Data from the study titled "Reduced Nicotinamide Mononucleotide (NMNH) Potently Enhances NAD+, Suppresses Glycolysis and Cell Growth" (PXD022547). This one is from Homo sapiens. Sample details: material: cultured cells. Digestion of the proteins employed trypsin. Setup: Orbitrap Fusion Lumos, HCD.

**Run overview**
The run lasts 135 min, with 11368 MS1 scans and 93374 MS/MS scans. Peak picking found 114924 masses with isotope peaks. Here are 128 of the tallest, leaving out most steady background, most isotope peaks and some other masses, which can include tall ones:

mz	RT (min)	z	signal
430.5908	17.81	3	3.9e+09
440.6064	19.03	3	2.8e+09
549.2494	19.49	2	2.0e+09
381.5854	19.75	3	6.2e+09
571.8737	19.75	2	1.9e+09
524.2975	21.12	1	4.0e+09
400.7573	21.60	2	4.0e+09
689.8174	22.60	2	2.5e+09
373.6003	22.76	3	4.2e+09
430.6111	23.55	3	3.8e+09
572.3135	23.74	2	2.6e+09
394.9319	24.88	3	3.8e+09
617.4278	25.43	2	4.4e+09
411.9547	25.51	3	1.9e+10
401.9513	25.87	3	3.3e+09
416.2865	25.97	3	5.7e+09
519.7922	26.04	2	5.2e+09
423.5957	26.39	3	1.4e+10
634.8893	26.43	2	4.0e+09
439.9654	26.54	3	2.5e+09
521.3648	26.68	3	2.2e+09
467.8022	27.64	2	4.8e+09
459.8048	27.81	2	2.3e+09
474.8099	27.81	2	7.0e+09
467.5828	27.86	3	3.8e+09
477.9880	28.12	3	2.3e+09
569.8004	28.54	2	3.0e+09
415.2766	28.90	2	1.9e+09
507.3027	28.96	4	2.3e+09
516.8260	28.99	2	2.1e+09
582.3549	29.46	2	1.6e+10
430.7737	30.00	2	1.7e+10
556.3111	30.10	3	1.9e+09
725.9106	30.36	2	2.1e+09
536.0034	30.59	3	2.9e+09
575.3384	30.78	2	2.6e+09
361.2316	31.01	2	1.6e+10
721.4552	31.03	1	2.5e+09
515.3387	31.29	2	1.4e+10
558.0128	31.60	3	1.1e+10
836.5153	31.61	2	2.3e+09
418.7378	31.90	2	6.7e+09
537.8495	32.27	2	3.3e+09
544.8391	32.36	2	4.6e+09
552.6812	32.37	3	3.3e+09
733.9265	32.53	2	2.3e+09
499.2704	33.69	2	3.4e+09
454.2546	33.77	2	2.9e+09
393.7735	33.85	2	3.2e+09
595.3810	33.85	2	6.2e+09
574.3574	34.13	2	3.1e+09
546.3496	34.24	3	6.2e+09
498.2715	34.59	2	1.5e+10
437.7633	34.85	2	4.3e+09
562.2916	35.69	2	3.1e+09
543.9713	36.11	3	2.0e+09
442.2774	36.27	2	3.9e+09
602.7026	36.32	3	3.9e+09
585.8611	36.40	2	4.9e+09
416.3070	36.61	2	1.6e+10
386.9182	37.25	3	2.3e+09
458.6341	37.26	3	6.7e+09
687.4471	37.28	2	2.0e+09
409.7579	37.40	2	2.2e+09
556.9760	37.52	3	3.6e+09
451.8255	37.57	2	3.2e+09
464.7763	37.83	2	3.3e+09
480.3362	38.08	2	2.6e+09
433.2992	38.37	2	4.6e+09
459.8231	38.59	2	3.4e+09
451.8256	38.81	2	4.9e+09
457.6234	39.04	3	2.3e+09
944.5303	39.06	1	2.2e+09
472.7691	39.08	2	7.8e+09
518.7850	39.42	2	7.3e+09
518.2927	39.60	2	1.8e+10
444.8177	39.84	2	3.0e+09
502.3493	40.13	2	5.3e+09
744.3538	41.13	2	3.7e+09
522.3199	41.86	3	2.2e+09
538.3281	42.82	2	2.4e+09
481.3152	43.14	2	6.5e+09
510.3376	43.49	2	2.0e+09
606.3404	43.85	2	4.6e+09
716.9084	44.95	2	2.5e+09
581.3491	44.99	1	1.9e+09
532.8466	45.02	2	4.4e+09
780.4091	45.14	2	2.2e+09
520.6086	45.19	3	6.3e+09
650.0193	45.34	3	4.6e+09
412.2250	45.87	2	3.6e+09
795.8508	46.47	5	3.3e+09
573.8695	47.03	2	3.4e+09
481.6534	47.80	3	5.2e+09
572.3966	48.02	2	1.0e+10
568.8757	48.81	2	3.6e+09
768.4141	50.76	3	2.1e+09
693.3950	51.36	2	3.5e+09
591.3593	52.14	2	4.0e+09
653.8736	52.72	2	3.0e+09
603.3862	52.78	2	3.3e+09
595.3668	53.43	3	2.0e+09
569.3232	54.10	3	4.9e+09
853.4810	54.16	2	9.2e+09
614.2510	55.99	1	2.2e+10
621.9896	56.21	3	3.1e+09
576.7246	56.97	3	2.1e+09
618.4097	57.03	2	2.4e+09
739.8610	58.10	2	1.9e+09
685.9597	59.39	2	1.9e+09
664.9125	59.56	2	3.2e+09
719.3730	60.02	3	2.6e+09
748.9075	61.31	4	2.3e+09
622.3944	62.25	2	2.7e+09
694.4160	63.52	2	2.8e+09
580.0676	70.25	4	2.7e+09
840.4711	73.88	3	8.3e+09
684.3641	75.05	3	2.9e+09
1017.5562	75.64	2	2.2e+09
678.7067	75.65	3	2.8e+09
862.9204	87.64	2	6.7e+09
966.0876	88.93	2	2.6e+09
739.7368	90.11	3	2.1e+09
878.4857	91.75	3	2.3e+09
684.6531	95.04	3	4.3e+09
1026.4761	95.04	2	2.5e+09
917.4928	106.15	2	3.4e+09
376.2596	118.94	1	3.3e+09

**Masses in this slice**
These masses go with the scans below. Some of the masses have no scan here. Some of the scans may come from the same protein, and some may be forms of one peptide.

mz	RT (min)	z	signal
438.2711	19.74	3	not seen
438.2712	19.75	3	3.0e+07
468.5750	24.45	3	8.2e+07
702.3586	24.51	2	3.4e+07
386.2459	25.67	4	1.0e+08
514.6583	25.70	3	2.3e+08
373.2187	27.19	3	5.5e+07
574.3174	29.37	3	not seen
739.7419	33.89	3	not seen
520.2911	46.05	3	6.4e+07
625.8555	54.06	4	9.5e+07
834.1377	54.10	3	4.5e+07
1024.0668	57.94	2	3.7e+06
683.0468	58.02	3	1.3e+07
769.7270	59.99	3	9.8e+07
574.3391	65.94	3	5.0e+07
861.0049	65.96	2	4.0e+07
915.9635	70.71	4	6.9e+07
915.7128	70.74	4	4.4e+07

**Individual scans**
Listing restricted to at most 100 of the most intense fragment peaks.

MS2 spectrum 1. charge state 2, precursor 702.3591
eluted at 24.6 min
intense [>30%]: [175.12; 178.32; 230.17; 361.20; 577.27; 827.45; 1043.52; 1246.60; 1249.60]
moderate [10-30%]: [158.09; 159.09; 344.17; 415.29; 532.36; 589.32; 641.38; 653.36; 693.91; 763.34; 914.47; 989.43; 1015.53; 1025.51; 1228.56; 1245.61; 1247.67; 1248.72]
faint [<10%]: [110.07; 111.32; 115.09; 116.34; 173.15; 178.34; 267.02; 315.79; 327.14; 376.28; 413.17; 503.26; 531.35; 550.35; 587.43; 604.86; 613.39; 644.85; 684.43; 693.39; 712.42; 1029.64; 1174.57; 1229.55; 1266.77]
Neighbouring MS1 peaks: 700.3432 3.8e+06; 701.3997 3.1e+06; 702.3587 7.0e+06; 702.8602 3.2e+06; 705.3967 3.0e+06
Candidate peptides:
- (tmt)-KGPEADSEWR, 70%
- K(tmt)GPEADSEWR, 15%
Localization is not certain.
Assignments, taking the likeliest candidate: 175.12 -> y1, 361.20 -> y2, 577.27 -> y4, 763.34 -> y6, 989.43 -> y8, 415.29 -> b2, 641.38 -> b4, 712.42 -> b5, 827.45 -> b6, 914.47 -> b7, 1043.52 -> b8, 158.09 -> y1-NH3, 344.17 -> y2-NH3, 1025.51 -> b8-H2O, 613.39 -> a4, 1015.53 -> a8, 159.09 -> Imm-W, 230.17 -> whole tag

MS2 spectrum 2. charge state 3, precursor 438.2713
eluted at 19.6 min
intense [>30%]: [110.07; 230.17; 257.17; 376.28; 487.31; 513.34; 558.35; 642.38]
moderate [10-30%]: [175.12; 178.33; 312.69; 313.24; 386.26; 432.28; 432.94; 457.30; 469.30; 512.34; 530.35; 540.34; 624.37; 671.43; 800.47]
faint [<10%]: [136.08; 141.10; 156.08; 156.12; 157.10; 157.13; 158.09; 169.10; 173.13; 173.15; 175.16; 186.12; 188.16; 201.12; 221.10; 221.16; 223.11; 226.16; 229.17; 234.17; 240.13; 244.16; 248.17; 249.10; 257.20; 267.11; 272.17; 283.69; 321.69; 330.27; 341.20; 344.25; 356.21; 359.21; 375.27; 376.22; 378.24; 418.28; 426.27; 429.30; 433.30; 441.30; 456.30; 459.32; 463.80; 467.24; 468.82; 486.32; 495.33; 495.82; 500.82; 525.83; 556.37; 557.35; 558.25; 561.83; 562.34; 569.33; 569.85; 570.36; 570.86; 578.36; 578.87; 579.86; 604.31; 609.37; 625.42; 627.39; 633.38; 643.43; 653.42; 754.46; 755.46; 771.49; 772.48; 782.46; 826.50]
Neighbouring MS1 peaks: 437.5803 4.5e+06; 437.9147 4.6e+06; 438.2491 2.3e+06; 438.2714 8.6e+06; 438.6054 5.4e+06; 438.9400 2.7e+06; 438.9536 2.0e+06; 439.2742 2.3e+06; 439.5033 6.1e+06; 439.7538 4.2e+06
Candidate peptides:
- EK(tmt)ALEHK(tmt), 98%
Assignments: 376.28 -> y1, 513.34 -> y2, 257.17 -> y2++, 642.38 -> y3, 321.69 -> y3++, 755.46 -> y4, 378.24 -> y4++, 826.50 -> y5, 487.31 -> b2, 558.35 -> b3, 671.43 -> b4, 800.47 -> b5, 495.33 -> y2-H2O, 624.37 -> y3-H2O, 312.69 -> y3-H2O++, 469.30 -> b2-H2O, 540.34 -> b3-H2O, 653.42 -> b4-H2O, 782.46 -> b5-H2O, 459.32 -> a2, 530.35 -> a3, 643.43 -> a4, 772.48 -> a5, 249.10 -> int EH-H2O, 267.11 -> int EH, 429.30 -> int K(tmt)A, 110.07 -> Imm-H, 230.17 -> whole tag

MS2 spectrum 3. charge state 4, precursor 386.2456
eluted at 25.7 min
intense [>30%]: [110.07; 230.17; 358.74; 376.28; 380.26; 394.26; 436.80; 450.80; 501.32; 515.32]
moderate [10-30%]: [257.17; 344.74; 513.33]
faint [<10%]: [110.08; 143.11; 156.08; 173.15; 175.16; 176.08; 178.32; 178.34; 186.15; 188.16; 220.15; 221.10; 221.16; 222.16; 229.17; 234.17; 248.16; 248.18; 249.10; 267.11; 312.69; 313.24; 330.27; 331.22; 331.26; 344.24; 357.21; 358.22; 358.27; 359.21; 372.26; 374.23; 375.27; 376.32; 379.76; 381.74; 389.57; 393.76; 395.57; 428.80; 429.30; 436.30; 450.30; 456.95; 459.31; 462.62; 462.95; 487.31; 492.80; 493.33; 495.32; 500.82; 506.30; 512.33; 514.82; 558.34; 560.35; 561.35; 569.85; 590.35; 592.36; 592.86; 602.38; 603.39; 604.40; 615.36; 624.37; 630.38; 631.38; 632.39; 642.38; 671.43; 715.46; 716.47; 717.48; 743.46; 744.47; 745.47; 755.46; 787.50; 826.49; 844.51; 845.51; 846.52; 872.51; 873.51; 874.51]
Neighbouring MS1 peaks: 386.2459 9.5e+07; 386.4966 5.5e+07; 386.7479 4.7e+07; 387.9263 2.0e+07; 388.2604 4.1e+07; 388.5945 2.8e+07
Compared with scan 2, the neutral mass is about 229.16 Da heavier. Shared peaks include that scan's y1, y2, y2++, y3 and y4. Shifted by that mass: scan 2's b2 to 716.47, b3 to 787.50.
Candidate peptides:
- (tmt)-EK(tmt)ALEHK(tmt), 99%
Assignments: 376.28 -> y1, 513.33 -> y2, 257.17 -> y2++, 642.38 -> y3, 755.46 -> y4, 716.47 -> b2, 358.74 -> b2++, 787.50 -> b3, 394.26 -> b3++, 450.80 -> b4++, 515.32 -> b5++, 389.57 -> b6+++, 358.27 -> y1-H2O, 495.32 -> y2-H2O, 624.37 -> y3-H2O, 312.69 -> y3-H2O++, 331.22 -> a1, 381.74 -> prec-H2O++++, 249.10 -> int EH-H2O, 267.11 -> int EH, 429.30 -> int K(tmt)A, 671.43 -> int K(tmt)ALE, 110.07 -> Imm-H, 230.17 -> whole tag

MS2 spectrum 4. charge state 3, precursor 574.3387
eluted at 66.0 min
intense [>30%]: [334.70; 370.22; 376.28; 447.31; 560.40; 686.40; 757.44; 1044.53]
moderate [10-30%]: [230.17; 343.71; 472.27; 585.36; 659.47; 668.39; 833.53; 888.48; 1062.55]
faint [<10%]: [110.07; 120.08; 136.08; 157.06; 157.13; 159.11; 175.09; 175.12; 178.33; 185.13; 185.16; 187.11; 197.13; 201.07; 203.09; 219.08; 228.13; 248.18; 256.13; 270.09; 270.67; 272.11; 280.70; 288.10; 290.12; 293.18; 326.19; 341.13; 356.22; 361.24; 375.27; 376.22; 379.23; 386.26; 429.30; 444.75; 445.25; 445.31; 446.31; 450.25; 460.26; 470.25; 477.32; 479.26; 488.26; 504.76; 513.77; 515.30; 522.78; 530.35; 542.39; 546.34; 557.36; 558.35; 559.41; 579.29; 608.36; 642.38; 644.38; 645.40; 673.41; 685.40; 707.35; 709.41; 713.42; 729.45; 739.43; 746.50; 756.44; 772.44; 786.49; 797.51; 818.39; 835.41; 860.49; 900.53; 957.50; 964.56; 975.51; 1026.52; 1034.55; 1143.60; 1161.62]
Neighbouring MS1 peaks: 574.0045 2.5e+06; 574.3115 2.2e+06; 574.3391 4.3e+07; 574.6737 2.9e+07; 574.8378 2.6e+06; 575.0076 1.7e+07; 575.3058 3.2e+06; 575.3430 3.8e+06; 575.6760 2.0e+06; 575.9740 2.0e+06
Candidate peptides:
- (tmt)-NQLTAMSSVLAK(tmt), 99%
Assignments: 376.28 -> y1, 447.31 -> y2, 560.40 -> y3, 280.70 -> y3++, 659.47 -> y4, 746.50 -> y5, 833.53 -> y6, 964.56 -> y7, 472.27 -> b2, 585.36 -> b3, 686.40 -> b4, 757.44 -> b5, 888.48 -> b6, 975.51 -> b7, 1062.55 -> b8, 1161.62 -> b9, 429.30 -> y2-H2O, 542.39 -> y3-H2O, 668.39 -> b4-H2O, 739.43 -> b5-H2O, 957.50 -> b7-H2O, 1044.53 -> b8-H2O, 1143.60 -> b9-H2O, 557.36 -> a3, 729.45 -> a5, 860.49 -> a6, 1034.55 -> a8, 157.13 -> int LA-CO, 159.11 -> int SV-CO, 175.09 -> int AM-CO, 185.13 -> int LA, 187.11 -> int SV, 201.07 -> int MS-H2O, 203.09 -> int AM, 219.08 -> int MS, 272.11 -> int AMS-H2O, 290.12 -> int AMS, 230.17 -> whole tag
Likely also present: (tmt)-TTQIINITMTK(tmt), charge 3, m/z 574.68; its peaks: 477.32 -> y2, 608.36 -> y3, 673.41 -> b4, 709.41 -> y4, 786.49 -> b5, 900.53 -> b6

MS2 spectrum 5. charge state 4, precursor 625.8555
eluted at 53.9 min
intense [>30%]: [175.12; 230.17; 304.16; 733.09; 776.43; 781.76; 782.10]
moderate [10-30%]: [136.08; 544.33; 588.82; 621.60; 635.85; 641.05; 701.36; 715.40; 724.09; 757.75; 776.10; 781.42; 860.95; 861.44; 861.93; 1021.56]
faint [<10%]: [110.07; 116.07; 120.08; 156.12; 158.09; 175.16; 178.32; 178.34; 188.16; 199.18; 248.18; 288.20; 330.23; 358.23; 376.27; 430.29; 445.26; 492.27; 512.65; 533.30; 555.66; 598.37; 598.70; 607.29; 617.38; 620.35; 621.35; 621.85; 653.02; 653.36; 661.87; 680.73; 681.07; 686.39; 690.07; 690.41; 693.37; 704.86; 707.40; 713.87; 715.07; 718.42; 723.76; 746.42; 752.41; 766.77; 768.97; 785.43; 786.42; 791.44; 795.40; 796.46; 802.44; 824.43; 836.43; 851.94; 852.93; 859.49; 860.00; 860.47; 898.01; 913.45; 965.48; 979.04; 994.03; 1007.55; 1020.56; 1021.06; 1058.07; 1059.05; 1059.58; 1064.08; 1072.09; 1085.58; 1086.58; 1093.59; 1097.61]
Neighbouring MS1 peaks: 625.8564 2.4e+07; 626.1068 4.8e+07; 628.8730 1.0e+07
Candidate peptides:
- (tmt)-QSVYEEK(tmt)LK(tmt)QFEER, 99%
Assignments: 175.12 -> y1, 304.16 -> y2, 533.30 -> y6++, 512.65 -> y8+++, 555.66 -> y9+++, 979.04 -> y11++, 653.02 -> y11+++, 1072.09 -> y13++, 715.07 -> y13+++, 358.23 -> b1, 445.26 -> b2, 544.33 -> b3, 707.40 -> b4, 836.43 -> b5, 965.48 -> b6, 661.87 -> b7++, 718.42 -> b8++, 598.37 -> b9+++, 641.05 -> b10+++, 690.07 -> b11+++, 733.09 -> b12+++, 776.10 -> b13+++, 158.09 -> y1-NH3, 653.36 -> b7-NH3++, 330.23 -> a1, 621.35 -> prec-H2O++++, 621.60 -> prec-NH3++++, 120.08 -> Imm-F, 136.08 -> Imm-Y, 230.17 -> whole tag, 621.85 -> prec-NH3++++ isotope, 690.41 -> b11+++ isotope, 715.40 -> y13+++ isotope, 776.43 -> b13+++ isotope

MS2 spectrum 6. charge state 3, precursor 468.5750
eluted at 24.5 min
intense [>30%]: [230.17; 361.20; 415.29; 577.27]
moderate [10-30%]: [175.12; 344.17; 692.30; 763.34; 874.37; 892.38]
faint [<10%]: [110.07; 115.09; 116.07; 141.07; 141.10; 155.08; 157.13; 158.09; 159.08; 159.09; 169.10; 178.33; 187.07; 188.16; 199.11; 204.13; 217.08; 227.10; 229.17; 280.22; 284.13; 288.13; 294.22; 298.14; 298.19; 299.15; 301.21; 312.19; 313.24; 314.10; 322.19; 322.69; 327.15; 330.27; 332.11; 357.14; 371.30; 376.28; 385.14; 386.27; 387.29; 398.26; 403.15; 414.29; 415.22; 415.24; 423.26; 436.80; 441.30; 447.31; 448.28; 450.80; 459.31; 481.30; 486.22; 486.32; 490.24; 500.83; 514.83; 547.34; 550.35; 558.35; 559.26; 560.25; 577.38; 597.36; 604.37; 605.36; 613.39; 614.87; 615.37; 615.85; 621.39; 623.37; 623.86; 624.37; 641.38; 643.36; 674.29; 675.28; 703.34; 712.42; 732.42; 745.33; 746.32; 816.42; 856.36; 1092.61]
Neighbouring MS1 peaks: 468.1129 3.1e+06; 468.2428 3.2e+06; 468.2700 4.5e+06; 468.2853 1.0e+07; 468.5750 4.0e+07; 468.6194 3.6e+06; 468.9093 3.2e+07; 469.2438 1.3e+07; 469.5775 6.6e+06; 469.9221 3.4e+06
Candidate peptides:
- K(tmt)GPEADSEWR, 80%
- (tmt)-KGPEADSEWR, 15%
Localization is not certain.
Assignments, taking the likeliest candidate: 175.12 -> y1, 361.20 -> y2, 490.24 -> y3, 577.27 -> y4, 692.30 -> y5, 763.34 -> y6, 892.38 -> y7, 415.29 -> b2, 641.38 -> b4, 712.42 -> b5, 158.09 -> y1-NH3, 344.17 -> y2-NH3, 559.26 -> y4-H2O, 560.25 -> y4-NH3, 674.29 -> y5-H2O, 675.28 -> y5-NH3, 745.33 -> y6-H2O, 746.32 -> y6-NH3, 874.37 -> y7-H2O, 486.22 -> y8-H2O++, 398.26 -> b2-NH3, 623.37 -> b4-H2O, 312.19 -> b4-H2O++, 330.27 -> a1, 387.29 -> a2, 613.39 -> a4, 155.08 -> int GP, 159.08 -> int AD-CO, 187.07 -> int AD, 199.11 -> int PE-CO, 217.08 -> int SE, 227.10 -> int PE, 284.13 -> int GPE, 298.14 -> int PEA, 314.10 -> int DSE-H2O, 332.11 -> int DSE, 159.09 -> Imm-W, 230.17 -> whole tag

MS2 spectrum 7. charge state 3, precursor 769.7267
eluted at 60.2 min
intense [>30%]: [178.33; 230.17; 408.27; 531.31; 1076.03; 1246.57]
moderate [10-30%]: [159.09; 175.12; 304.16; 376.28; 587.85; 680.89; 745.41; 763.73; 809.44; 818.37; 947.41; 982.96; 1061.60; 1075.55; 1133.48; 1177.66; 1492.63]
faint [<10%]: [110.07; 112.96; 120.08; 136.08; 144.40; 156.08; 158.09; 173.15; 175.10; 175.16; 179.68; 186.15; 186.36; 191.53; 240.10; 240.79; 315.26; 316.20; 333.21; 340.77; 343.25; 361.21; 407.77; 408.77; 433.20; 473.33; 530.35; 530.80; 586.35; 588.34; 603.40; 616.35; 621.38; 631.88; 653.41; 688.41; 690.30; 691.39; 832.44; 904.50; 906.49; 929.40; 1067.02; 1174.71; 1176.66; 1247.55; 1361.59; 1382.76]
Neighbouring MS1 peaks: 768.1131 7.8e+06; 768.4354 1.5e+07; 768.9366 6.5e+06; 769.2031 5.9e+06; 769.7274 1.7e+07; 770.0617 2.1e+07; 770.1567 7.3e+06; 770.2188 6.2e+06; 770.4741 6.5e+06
Candidate peptides:
- (tmt)-IK(tmt)DMDLWEQQEEER, 99%
Assignments: 175.12 -> y1, 304.16 -> y2, 433.20 -> y3, 690.30 -> y5, 818.37 -> y6, 947.41 -> y7, 1133.48 -> y8, 1246.57 -> y9, 1361.59 -> y10, 1492.63 -> y11, 982.96 -> y13++, 343.25 -> b1, 408.27 -> b3++, 1061.60 -> b5, 531.31 -> b5++, 587.85 -> b6++, 680.89 -> b7++, 745.41 -> b8++, 809.44 -> b9++, 1067.02 -> b13++, 158.09 -> y1-NH3, 929.40 -> y7-H2O, 315.26 -> a1, 763.73 -> prec-H2O+++, 159.09 -> Imm-W, 230.17 -> whole tag

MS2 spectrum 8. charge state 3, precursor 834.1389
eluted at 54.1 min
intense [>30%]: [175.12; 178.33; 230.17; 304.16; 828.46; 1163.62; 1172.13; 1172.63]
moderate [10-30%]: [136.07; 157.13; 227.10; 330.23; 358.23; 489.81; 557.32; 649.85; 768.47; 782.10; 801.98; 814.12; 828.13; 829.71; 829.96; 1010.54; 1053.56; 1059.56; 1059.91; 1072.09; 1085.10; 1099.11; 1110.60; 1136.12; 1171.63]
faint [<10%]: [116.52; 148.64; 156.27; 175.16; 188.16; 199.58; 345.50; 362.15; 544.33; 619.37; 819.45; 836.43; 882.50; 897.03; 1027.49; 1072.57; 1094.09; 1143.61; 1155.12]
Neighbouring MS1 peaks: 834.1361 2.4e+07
Same neutral mass as scan 5, in a different charge state and at about the same time. The peaks in common include scan 5's b1, b3, b5, y1, y2 and y13++.
Candidate peptides:
- (tmt)-QSVYEEK(tmt)LK(tmt)QFEER, 99%
Assignments: 175.12 -> y1, 304.16 -> y2, 768.47 -> y8++, 1072.09 -> y13++, 358.23 -> b1, 544.33 -> b3, 836.43 -> b5, 897.03 -> b9++, 1099.11 -> b12++, 1155.12 -> b13-NH3++, 330.23 -> a1, 828.13 -> prec-H2O+++, 828.46 -> prec-NH3+++, 136.07 -> Imm-Y, 230.17 -> whole tag

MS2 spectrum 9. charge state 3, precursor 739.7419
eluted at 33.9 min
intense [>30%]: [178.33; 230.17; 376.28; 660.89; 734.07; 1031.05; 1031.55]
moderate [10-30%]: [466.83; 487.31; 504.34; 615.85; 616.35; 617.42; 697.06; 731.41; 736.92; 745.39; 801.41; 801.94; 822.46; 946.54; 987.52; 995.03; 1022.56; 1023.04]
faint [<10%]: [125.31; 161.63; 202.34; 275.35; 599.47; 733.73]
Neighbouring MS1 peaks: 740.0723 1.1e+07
Candidate peptides:
- EK(tmt)EELEQREAELQK(tmt), 99%
Assignments: 376.28 -> y1, 504.34 -> y2, 617.42 -> y3, 946.54 -> y6, 615.85 -> y8++, 736.92 -> y10++, 487.31 -> b2, 616.35 -> b3, 745.39 -> b4, 987.52 -> b6, 734.07 -> prec-NH3+++, 230.17 -> whole tag

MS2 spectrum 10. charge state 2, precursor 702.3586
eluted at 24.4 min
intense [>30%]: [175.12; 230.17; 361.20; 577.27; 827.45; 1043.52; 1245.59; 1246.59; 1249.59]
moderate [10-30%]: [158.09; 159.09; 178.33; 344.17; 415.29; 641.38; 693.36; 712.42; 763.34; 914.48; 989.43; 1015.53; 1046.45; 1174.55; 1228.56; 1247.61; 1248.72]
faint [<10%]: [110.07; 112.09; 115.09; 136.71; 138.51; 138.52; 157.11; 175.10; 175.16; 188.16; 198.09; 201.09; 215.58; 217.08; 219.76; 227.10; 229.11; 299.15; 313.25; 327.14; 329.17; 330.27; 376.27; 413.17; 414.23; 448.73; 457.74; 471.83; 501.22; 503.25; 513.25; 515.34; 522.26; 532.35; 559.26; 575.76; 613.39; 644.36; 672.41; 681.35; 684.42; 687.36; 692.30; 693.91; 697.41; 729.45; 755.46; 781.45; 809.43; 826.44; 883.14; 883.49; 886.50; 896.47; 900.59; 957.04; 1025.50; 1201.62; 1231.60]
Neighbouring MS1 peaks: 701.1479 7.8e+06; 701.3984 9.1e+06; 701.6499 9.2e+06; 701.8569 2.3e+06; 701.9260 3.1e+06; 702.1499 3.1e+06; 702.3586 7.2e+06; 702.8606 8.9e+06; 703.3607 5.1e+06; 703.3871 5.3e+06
Candidate peptides:
- (tmt)-KGPEADSEWR, 85%
- K(tmt)GPEADSEWR, 5%
Localization is not certain.
Assignments, taking the likeliest candidate: 175.12 -> y1, 361.20 -> y2, 577.27 -> y4, 692.30 -> y5, 763.34 -> y6, 989.43 -> y8, 1046.45 -> y9, 415.29 -> b2, 641.38 -> b4, 712.42 -> b5, 827.45 -> b6, 414.23 -> b6++, 914.48 -> b7, 457.74 -> b7++, 1043.52 -> b8, 522.26 -> b8++, 157.11 -> y1-H2O, 158.09 -> y1-NH3, 344.17 -> y2-NH3, 559.26 -> y4-H2O, 809.43 -> b6-H2O, 896.47 -> b7-H2O, 448.73 -> b7-H2O++, 513.25 -> b8-H2O++, 330.27 -> a1, 613.39 -> a4, 684.42 -> a5, 1015.53 -> a8, 201.09 -> int EA, 217.08 -> int SE, 227.10 -> int PE, 413.17 -> int PEAD, 112.09 -> Imm-R-NH3, 159.09 -> Imm-W, 230.17 -> whole tag

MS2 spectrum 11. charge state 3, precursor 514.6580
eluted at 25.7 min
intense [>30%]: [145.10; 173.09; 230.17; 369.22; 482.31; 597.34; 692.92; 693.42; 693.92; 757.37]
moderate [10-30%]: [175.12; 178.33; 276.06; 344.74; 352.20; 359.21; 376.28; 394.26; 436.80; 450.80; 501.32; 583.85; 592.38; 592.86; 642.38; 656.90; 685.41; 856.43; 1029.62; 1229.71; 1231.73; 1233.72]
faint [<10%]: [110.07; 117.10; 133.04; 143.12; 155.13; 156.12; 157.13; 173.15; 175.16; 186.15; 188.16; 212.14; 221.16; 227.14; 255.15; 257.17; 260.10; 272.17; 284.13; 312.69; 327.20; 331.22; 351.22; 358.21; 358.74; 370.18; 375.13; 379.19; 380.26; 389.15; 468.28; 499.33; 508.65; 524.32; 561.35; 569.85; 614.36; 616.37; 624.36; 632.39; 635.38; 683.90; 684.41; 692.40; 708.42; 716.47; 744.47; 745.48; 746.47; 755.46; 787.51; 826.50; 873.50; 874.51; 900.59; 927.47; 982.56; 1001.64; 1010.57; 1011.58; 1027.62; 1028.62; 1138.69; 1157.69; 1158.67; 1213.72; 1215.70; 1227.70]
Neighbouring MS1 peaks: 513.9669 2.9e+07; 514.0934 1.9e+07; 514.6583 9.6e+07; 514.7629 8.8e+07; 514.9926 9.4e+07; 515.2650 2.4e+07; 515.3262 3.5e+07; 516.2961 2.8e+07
The same neutral mass as scan 3, at another charge and at about the same time. Recurring here: scan 3's b2++, b3, b3++, b4++, y1, y2++, y3 and y4.
Candidate peptides:
- (tmt)-EK(tmt)ALEHK(tmt), 99%
Assignments: 376.28 -> y1, 257.17 -> y2++, 642.38 -> y3, 755.46 -> y4, 826.50 -> y5, 592.38 -> y6++, 359.21 -> b1, 716.47 -> b2, 358.74 -> b2++, 787.51 -> b3, 394.26 -> b3++, 900.59 -> b4, 450.80 -> b4++, 1029.62 -> b5, 583.85 -> b6++, 624.36 -> y3-H2O, 312.69 -> y3-H2O++, 369.22 -> y4-H2O++, 331.22 -> a1, 1001.64 -> a5, 508.65 -> prec-H2O+++, 110.07 -> Imm-H, 230.17 -> whole tag

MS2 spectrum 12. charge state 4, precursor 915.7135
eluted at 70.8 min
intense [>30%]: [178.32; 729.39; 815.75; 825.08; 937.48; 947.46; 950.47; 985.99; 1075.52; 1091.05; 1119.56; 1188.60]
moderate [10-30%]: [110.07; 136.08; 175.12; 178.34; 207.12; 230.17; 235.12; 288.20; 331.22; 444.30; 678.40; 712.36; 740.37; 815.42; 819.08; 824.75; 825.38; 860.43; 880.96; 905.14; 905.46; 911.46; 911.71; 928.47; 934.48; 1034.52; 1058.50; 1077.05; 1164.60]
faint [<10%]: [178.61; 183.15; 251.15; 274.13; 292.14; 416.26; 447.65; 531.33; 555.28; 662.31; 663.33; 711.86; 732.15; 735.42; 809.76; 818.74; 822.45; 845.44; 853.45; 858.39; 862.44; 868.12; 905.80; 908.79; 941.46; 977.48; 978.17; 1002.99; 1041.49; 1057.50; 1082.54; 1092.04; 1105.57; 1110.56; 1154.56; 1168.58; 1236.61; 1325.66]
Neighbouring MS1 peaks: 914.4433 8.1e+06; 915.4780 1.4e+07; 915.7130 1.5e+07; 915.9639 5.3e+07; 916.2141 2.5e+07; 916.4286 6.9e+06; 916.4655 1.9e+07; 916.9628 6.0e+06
Candidate peptides:
- (tmt)-TLSFGSDLNYATREDAPIGPHLQSMPSEQIR, 99%
Assignments: 175.12 -> y1, 288.20 -> y2, 416.26 -> y3, 729.39 -> y6, 860.43 -> y7, 947.46 -> y8, 1075.52 -> y9, 1188.60 -> y10, 1325.66 -> y11, 663.33 -> y11++, 711.86 -> y12++, 740.37 -> y13++, 845.44 -> y15++, 880.96 -> y16++, 1002.99 -> y18++, 1110.56 -> y30+++, 331.22 -> b1, 444.30 -> b2, 531.33 -> b3, 678.40 -> b4, 735.42 -> b5, 822.45 -> b6, 937.48 -> b7, 1164.60 -> b9, 950.47 -> b15++, 985.99 -> b16++, 1034.52 -> b17++, 1091.05 -> b18++, 1119.56 -> b19++, 1236.61 -> b21++, 824.75 -> b21+++, 862.44 -> b22+++, 905.14 -> b23+++, 712.36 -> y6-NH3, 1057.50 -> y9-H2O, 1058.50 -> y9-NH3, 941.46 -> b15-H2O++, 977.48 -> b16-NH3++, 1082.54 -> b18-NH3++, 911.46 -> prec-NH3++++, 207.12 -> int PH-CO, 235.12 -> int PH, 251.15 -> int HL, 292.14 -> int GPH, 110.07 -> Imm-H, 136.08 -> Imm-Y, 230.17 -> whole tag, 825.08 -> b21+++ isotope, 911.71 -> prec-NH3++++ isotope

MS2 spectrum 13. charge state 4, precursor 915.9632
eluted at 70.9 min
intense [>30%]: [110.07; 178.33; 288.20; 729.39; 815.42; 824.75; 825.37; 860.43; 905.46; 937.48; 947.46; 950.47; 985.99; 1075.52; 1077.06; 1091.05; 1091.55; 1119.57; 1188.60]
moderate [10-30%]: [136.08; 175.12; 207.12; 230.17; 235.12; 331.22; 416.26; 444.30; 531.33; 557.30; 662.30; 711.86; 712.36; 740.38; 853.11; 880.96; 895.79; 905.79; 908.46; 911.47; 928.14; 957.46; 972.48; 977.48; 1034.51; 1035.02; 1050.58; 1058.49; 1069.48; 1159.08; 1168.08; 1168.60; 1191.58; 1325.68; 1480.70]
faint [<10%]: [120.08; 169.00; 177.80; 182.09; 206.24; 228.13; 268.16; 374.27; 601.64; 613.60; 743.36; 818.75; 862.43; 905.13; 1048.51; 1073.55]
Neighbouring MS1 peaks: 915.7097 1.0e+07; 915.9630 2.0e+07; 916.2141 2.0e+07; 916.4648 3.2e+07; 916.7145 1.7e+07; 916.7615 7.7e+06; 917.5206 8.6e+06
Candidate peptides:
- (tmt)-TLSFGSDLNYATREDAPIGPHLQSMPSEQIR via the M+1 peak, 99%
Assignments: 175.12 -> y1, 288.20 -> y2, 416.26 -> y3, 729.39 -> y6, 860.43 -> y7, 947.46 -> y8, 1075.52 -> y9, 1188.60 -> y10, 711.86 -> y12++, 740.38 -> y13++, 880.96 -> y16++, 908.46 -> y24+++, 331.22 -> b1, 444.30 -> b2, 531.33 -> b3, 937.48 -> b7, 1050.58 -> b8, 950.47 -> b15++, 985.99 -> b16++, 1034.51 -> b17++, 1091.05 -> b18++, 1119.57 -> b19++, 1168.08 -> b20++, 824.75 -> b21+++, 905.13 -> b23+++, 712.36 -> y6-NH3, 1058.49 -> y9-NH3, 977.48 -> b16-NH3++, 1159.08 -> b20-H2O++, 207.12 -> int PH-CO, 228.13 -> int LN, 235.12 -> int PH, 268.16 -> int PIG, 110.07 -> Imm-H, 120.08 -> Imm-F, 136.08 -> Imm-Y, 230.17 -> whole tag, 905.46 -> b23+++ isotope, 1035.02 -> b17++ isotope, 1091.55 -> b18++ isotope

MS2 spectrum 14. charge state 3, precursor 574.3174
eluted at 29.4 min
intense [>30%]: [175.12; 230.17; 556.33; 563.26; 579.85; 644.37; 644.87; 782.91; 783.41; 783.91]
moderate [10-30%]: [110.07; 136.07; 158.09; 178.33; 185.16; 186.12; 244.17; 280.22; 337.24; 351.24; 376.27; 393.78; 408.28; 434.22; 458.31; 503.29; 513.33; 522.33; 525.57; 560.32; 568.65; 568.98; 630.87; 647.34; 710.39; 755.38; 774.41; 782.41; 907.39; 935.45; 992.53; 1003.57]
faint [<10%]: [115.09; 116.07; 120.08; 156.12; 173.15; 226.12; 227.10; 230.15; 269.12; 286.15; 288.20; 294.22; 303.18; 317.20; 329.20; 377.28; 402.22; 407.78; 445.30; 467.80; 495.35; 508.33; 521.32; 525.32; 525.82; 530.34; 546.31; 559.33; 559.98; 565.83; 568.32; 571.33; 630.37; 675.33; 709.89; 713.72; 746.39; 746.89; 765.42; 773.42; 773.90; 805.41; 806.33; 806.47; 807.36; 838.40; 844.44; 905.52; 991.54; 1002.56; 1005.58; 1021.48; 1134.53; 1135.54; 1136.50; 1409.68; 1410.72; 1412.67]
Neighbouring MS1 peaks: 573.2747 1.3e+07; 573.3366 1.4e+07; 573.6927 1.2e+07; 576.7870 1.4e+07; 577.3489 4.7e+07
Candidate peptides:
- (tmt)-K(tmt)NLTQDEMQR, 99%
Assignments: 175.12 -> y1, 303.18 -> y2, 434.22 -> y3, 563.26 -> y4, 907.39 -> y7, 1134.53 -> y9, 294.22 -> b1++, 351.24 -> b2++, 407.78 -> b3++, 458.31 -> b4++, 522.33 -> b5++, 579.85 -> b6++, 644.37 -> b7++, 709.89 -> b8++, 158.09 -> y1-NH3, 286.15 -> y2-NH3, 513.33 -> b5-H2O++, 571.33 -> b6-NH3++, 568.32 -> prec-H2O+++, 568.65 -> prec-NH3+++, 230.17 -> whole tag, 408.28 -> b3++ isotope, 644.87 -> b7++ isotope, 1135.54 -> y9 isotope

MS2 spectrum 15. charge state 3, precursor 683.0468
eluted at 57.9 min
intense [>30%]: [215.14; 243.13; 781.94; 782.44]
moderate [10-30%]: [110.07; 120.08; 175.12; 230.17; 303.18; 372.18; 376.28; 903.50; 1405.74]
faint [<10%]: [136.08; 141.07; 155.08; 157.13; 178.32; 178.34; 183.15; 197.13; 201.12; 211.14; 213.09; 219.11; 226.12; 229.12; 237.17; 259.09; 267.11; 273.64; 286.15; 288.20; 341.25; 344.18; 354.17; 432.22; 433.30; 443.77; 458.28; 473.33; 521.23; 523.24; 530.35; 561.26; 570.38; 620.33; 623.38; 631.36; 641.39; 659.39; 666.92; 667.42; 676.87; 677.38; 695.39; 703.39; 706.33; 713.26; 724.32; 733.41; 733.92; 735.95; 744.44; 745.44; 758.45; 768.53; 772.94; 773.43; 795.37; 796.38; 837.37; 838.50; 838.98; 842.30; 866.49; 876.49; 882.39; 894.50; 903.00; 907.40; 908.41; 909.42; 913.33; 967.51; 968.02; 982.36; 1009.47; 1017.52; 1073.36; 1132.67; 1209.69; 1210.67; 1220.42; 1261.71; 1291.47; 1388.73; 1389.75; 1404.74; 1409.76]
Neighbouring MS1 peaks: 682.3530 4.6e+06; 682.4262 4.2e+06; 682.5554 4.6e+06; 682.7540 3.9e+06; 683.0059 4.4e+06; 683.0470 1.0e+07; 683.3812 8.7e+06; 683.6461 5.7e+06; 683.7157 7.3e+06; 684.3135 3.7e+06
Candidate peptides:
- LEEIPLIK(tmt)SAYEEQR, 99%
Assignments: 175.12 -> y1, 303.18 -> y2, 432.22 -> y3, 561.26 -> y4, 724.32 -> y5, 795.37 -> y6, 882.39 -> y7, 620.33 -> y8++, 676.87 -> y9++, 733.41 -> y10++, 781.94 -> y11++, 903.00 -> y13++, 967.51 -> y14++, 243.13 -> b2, 372.18 -> b3, 695.39 -> b6, 286.15 -> y2-NH3, 772.94 -> y11-H2O++, 773.43 -> y11-NH3++, 894.50 -> y13-NH3++, 354.17 -> b3-H2O, 215.14 -> a2, 344.18 -> a3, 677.38 -> prec-NH3+++, 136.08 -> Imm-Y, 230.17 -> whole tag, 733.92 -> y10++ isotope, 782.44 -> y11++ isotope, 968.02 -> y14++ isotope

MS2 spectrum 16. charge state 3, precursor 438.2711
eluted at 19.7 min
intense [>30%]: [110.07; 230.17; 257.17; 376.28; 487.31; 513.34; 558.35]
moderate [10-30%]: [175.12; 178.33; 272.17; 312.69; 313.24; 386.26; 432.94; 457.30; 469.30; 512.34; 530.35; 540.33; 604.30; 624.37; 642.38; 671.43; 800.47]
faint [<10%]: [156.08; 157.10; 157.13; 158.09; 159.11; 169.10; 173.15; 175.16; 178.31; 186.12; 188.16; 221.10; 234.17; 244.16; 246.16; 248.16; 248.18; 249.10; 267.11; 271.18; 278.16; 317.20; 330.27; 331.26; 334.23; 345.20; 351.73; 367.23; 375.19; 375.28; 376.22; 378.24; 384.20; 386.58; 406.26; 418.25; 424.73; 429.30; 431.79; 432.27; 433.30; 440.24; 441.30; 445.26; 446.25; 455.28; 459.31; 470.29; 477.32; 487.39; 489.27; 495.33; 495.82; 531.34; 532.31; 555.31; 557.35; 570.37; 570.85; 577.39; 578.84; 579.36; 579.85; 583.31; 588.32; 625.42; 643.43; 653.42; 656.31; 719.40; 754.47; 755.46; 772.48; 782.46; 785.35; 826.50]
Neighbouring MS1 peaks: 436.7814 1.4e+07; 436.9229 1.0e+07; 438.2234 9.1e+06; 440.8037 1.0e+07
The same precursor as scan 2 and at about the same time. Recurring here: that scan's b5, y1, y2, y2++, y3, y4, y4++ and y5.
Candidate peptides:
- EK(tmt)ALEHK(tmt), 95%
Assignments: 376.28 -> y1, 513.34 -> y2, 257.17 -> y2++, 642.38 -> y3, 755.46 -> y4, 378.24 -> y4++, 826.50 -> y5, 487.31 -> b2, 244.16 -> b2++, 558.35 -> b3, 671.43 -> b4, 800.47 -> b5, 495.33 -> y2-H2O, 624.37 -> y3-H2O, 312.69 -> y3-H2O++, 469.30 -> b2-H2O, 540.33 -> b3-H2O, 653.42 -> b4-H2O, 782.46 -> b5-H2O, 459.31 -> a2, 530.35 -> a3, 772.48 -> a5, 249.10 -> int EH-H2O, 267.11 -> int EH, 429.30 -> int K(tmt)A, 110.07 -> Imm-H, 230.17 -> whole tag

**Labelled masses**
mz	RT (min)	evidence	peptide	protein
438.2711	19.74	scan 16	EK(tmt)ALEHK(tmt)	EIF3A
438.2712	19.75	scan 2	EK(tmt)ALEHK(tmt)	EIF3A
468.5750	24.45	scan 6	K(tmt)GPEADSEWR (site uncertain)	EIF3A
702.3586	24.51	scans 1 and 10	(tmt)-KGPEADSEWR (site uncertain)	EIF3A
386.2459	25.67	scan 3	(tmt)-EK(tmt)ALEHK(tmt)	EIF3A
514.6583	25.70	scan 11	(tmt)-EK(tmt)ALEHK(tmt)	EIF3A
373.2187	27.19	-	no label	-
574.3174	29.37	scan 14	(tmt)-K(tmt)NLTQDEMQR	EIF3A
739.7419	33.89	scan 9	EK(tmt)EELEQREAELQK(tmt)	EIF3A
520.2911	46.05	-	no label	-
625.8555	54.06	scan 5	(tmt)-QSVYEEK(tmt)LK(tmt)QFEER	EIF3A
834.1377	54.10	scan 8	(tmt)-QSVYEEK(tmt)LK(tmt)QFEER	EIF3A
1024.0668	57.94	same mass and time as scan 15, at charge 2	LEEIPLIK(tmt)SAYEEQR	EIF3A
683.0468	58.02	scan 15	LEEIPLIK(tmt)SAYEEQR	EIF3A
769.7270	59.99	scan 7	(tmt)-IK(tmt)DMDLWEQQEEER	EIF3A
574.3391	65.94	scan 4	(tmt)-NQLTAMSSVLAK(tmt)	EIF3A
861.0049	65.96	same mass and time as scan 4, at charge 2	(tmt)-NQLTAMSSVLAK(tmt)	EIF3A
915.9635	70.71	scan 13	(tmt)-TLSFGSDLNYATREDAPIGPHLQSMPSEQIR via the M+1 peak	EIF3A
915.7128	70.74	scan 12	(tmt)-TLSFGSDLNYATREDAPIGPHLQSMPSEQIR	EIF3A

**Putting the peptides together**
- Scans 1, 2, 3, 4, 5, 6, 7, 8, 9, 10, 11, 12, 13, 14, 15 and 16: 9 peptides of Eukaryotic translation initiation factor 3 subunit A (EIF3A, Q14152). These scans cover residues 308-317, 490-532, 590-603, 704-732, 741-747, 769-782 and 901-910 of its 1382 residues.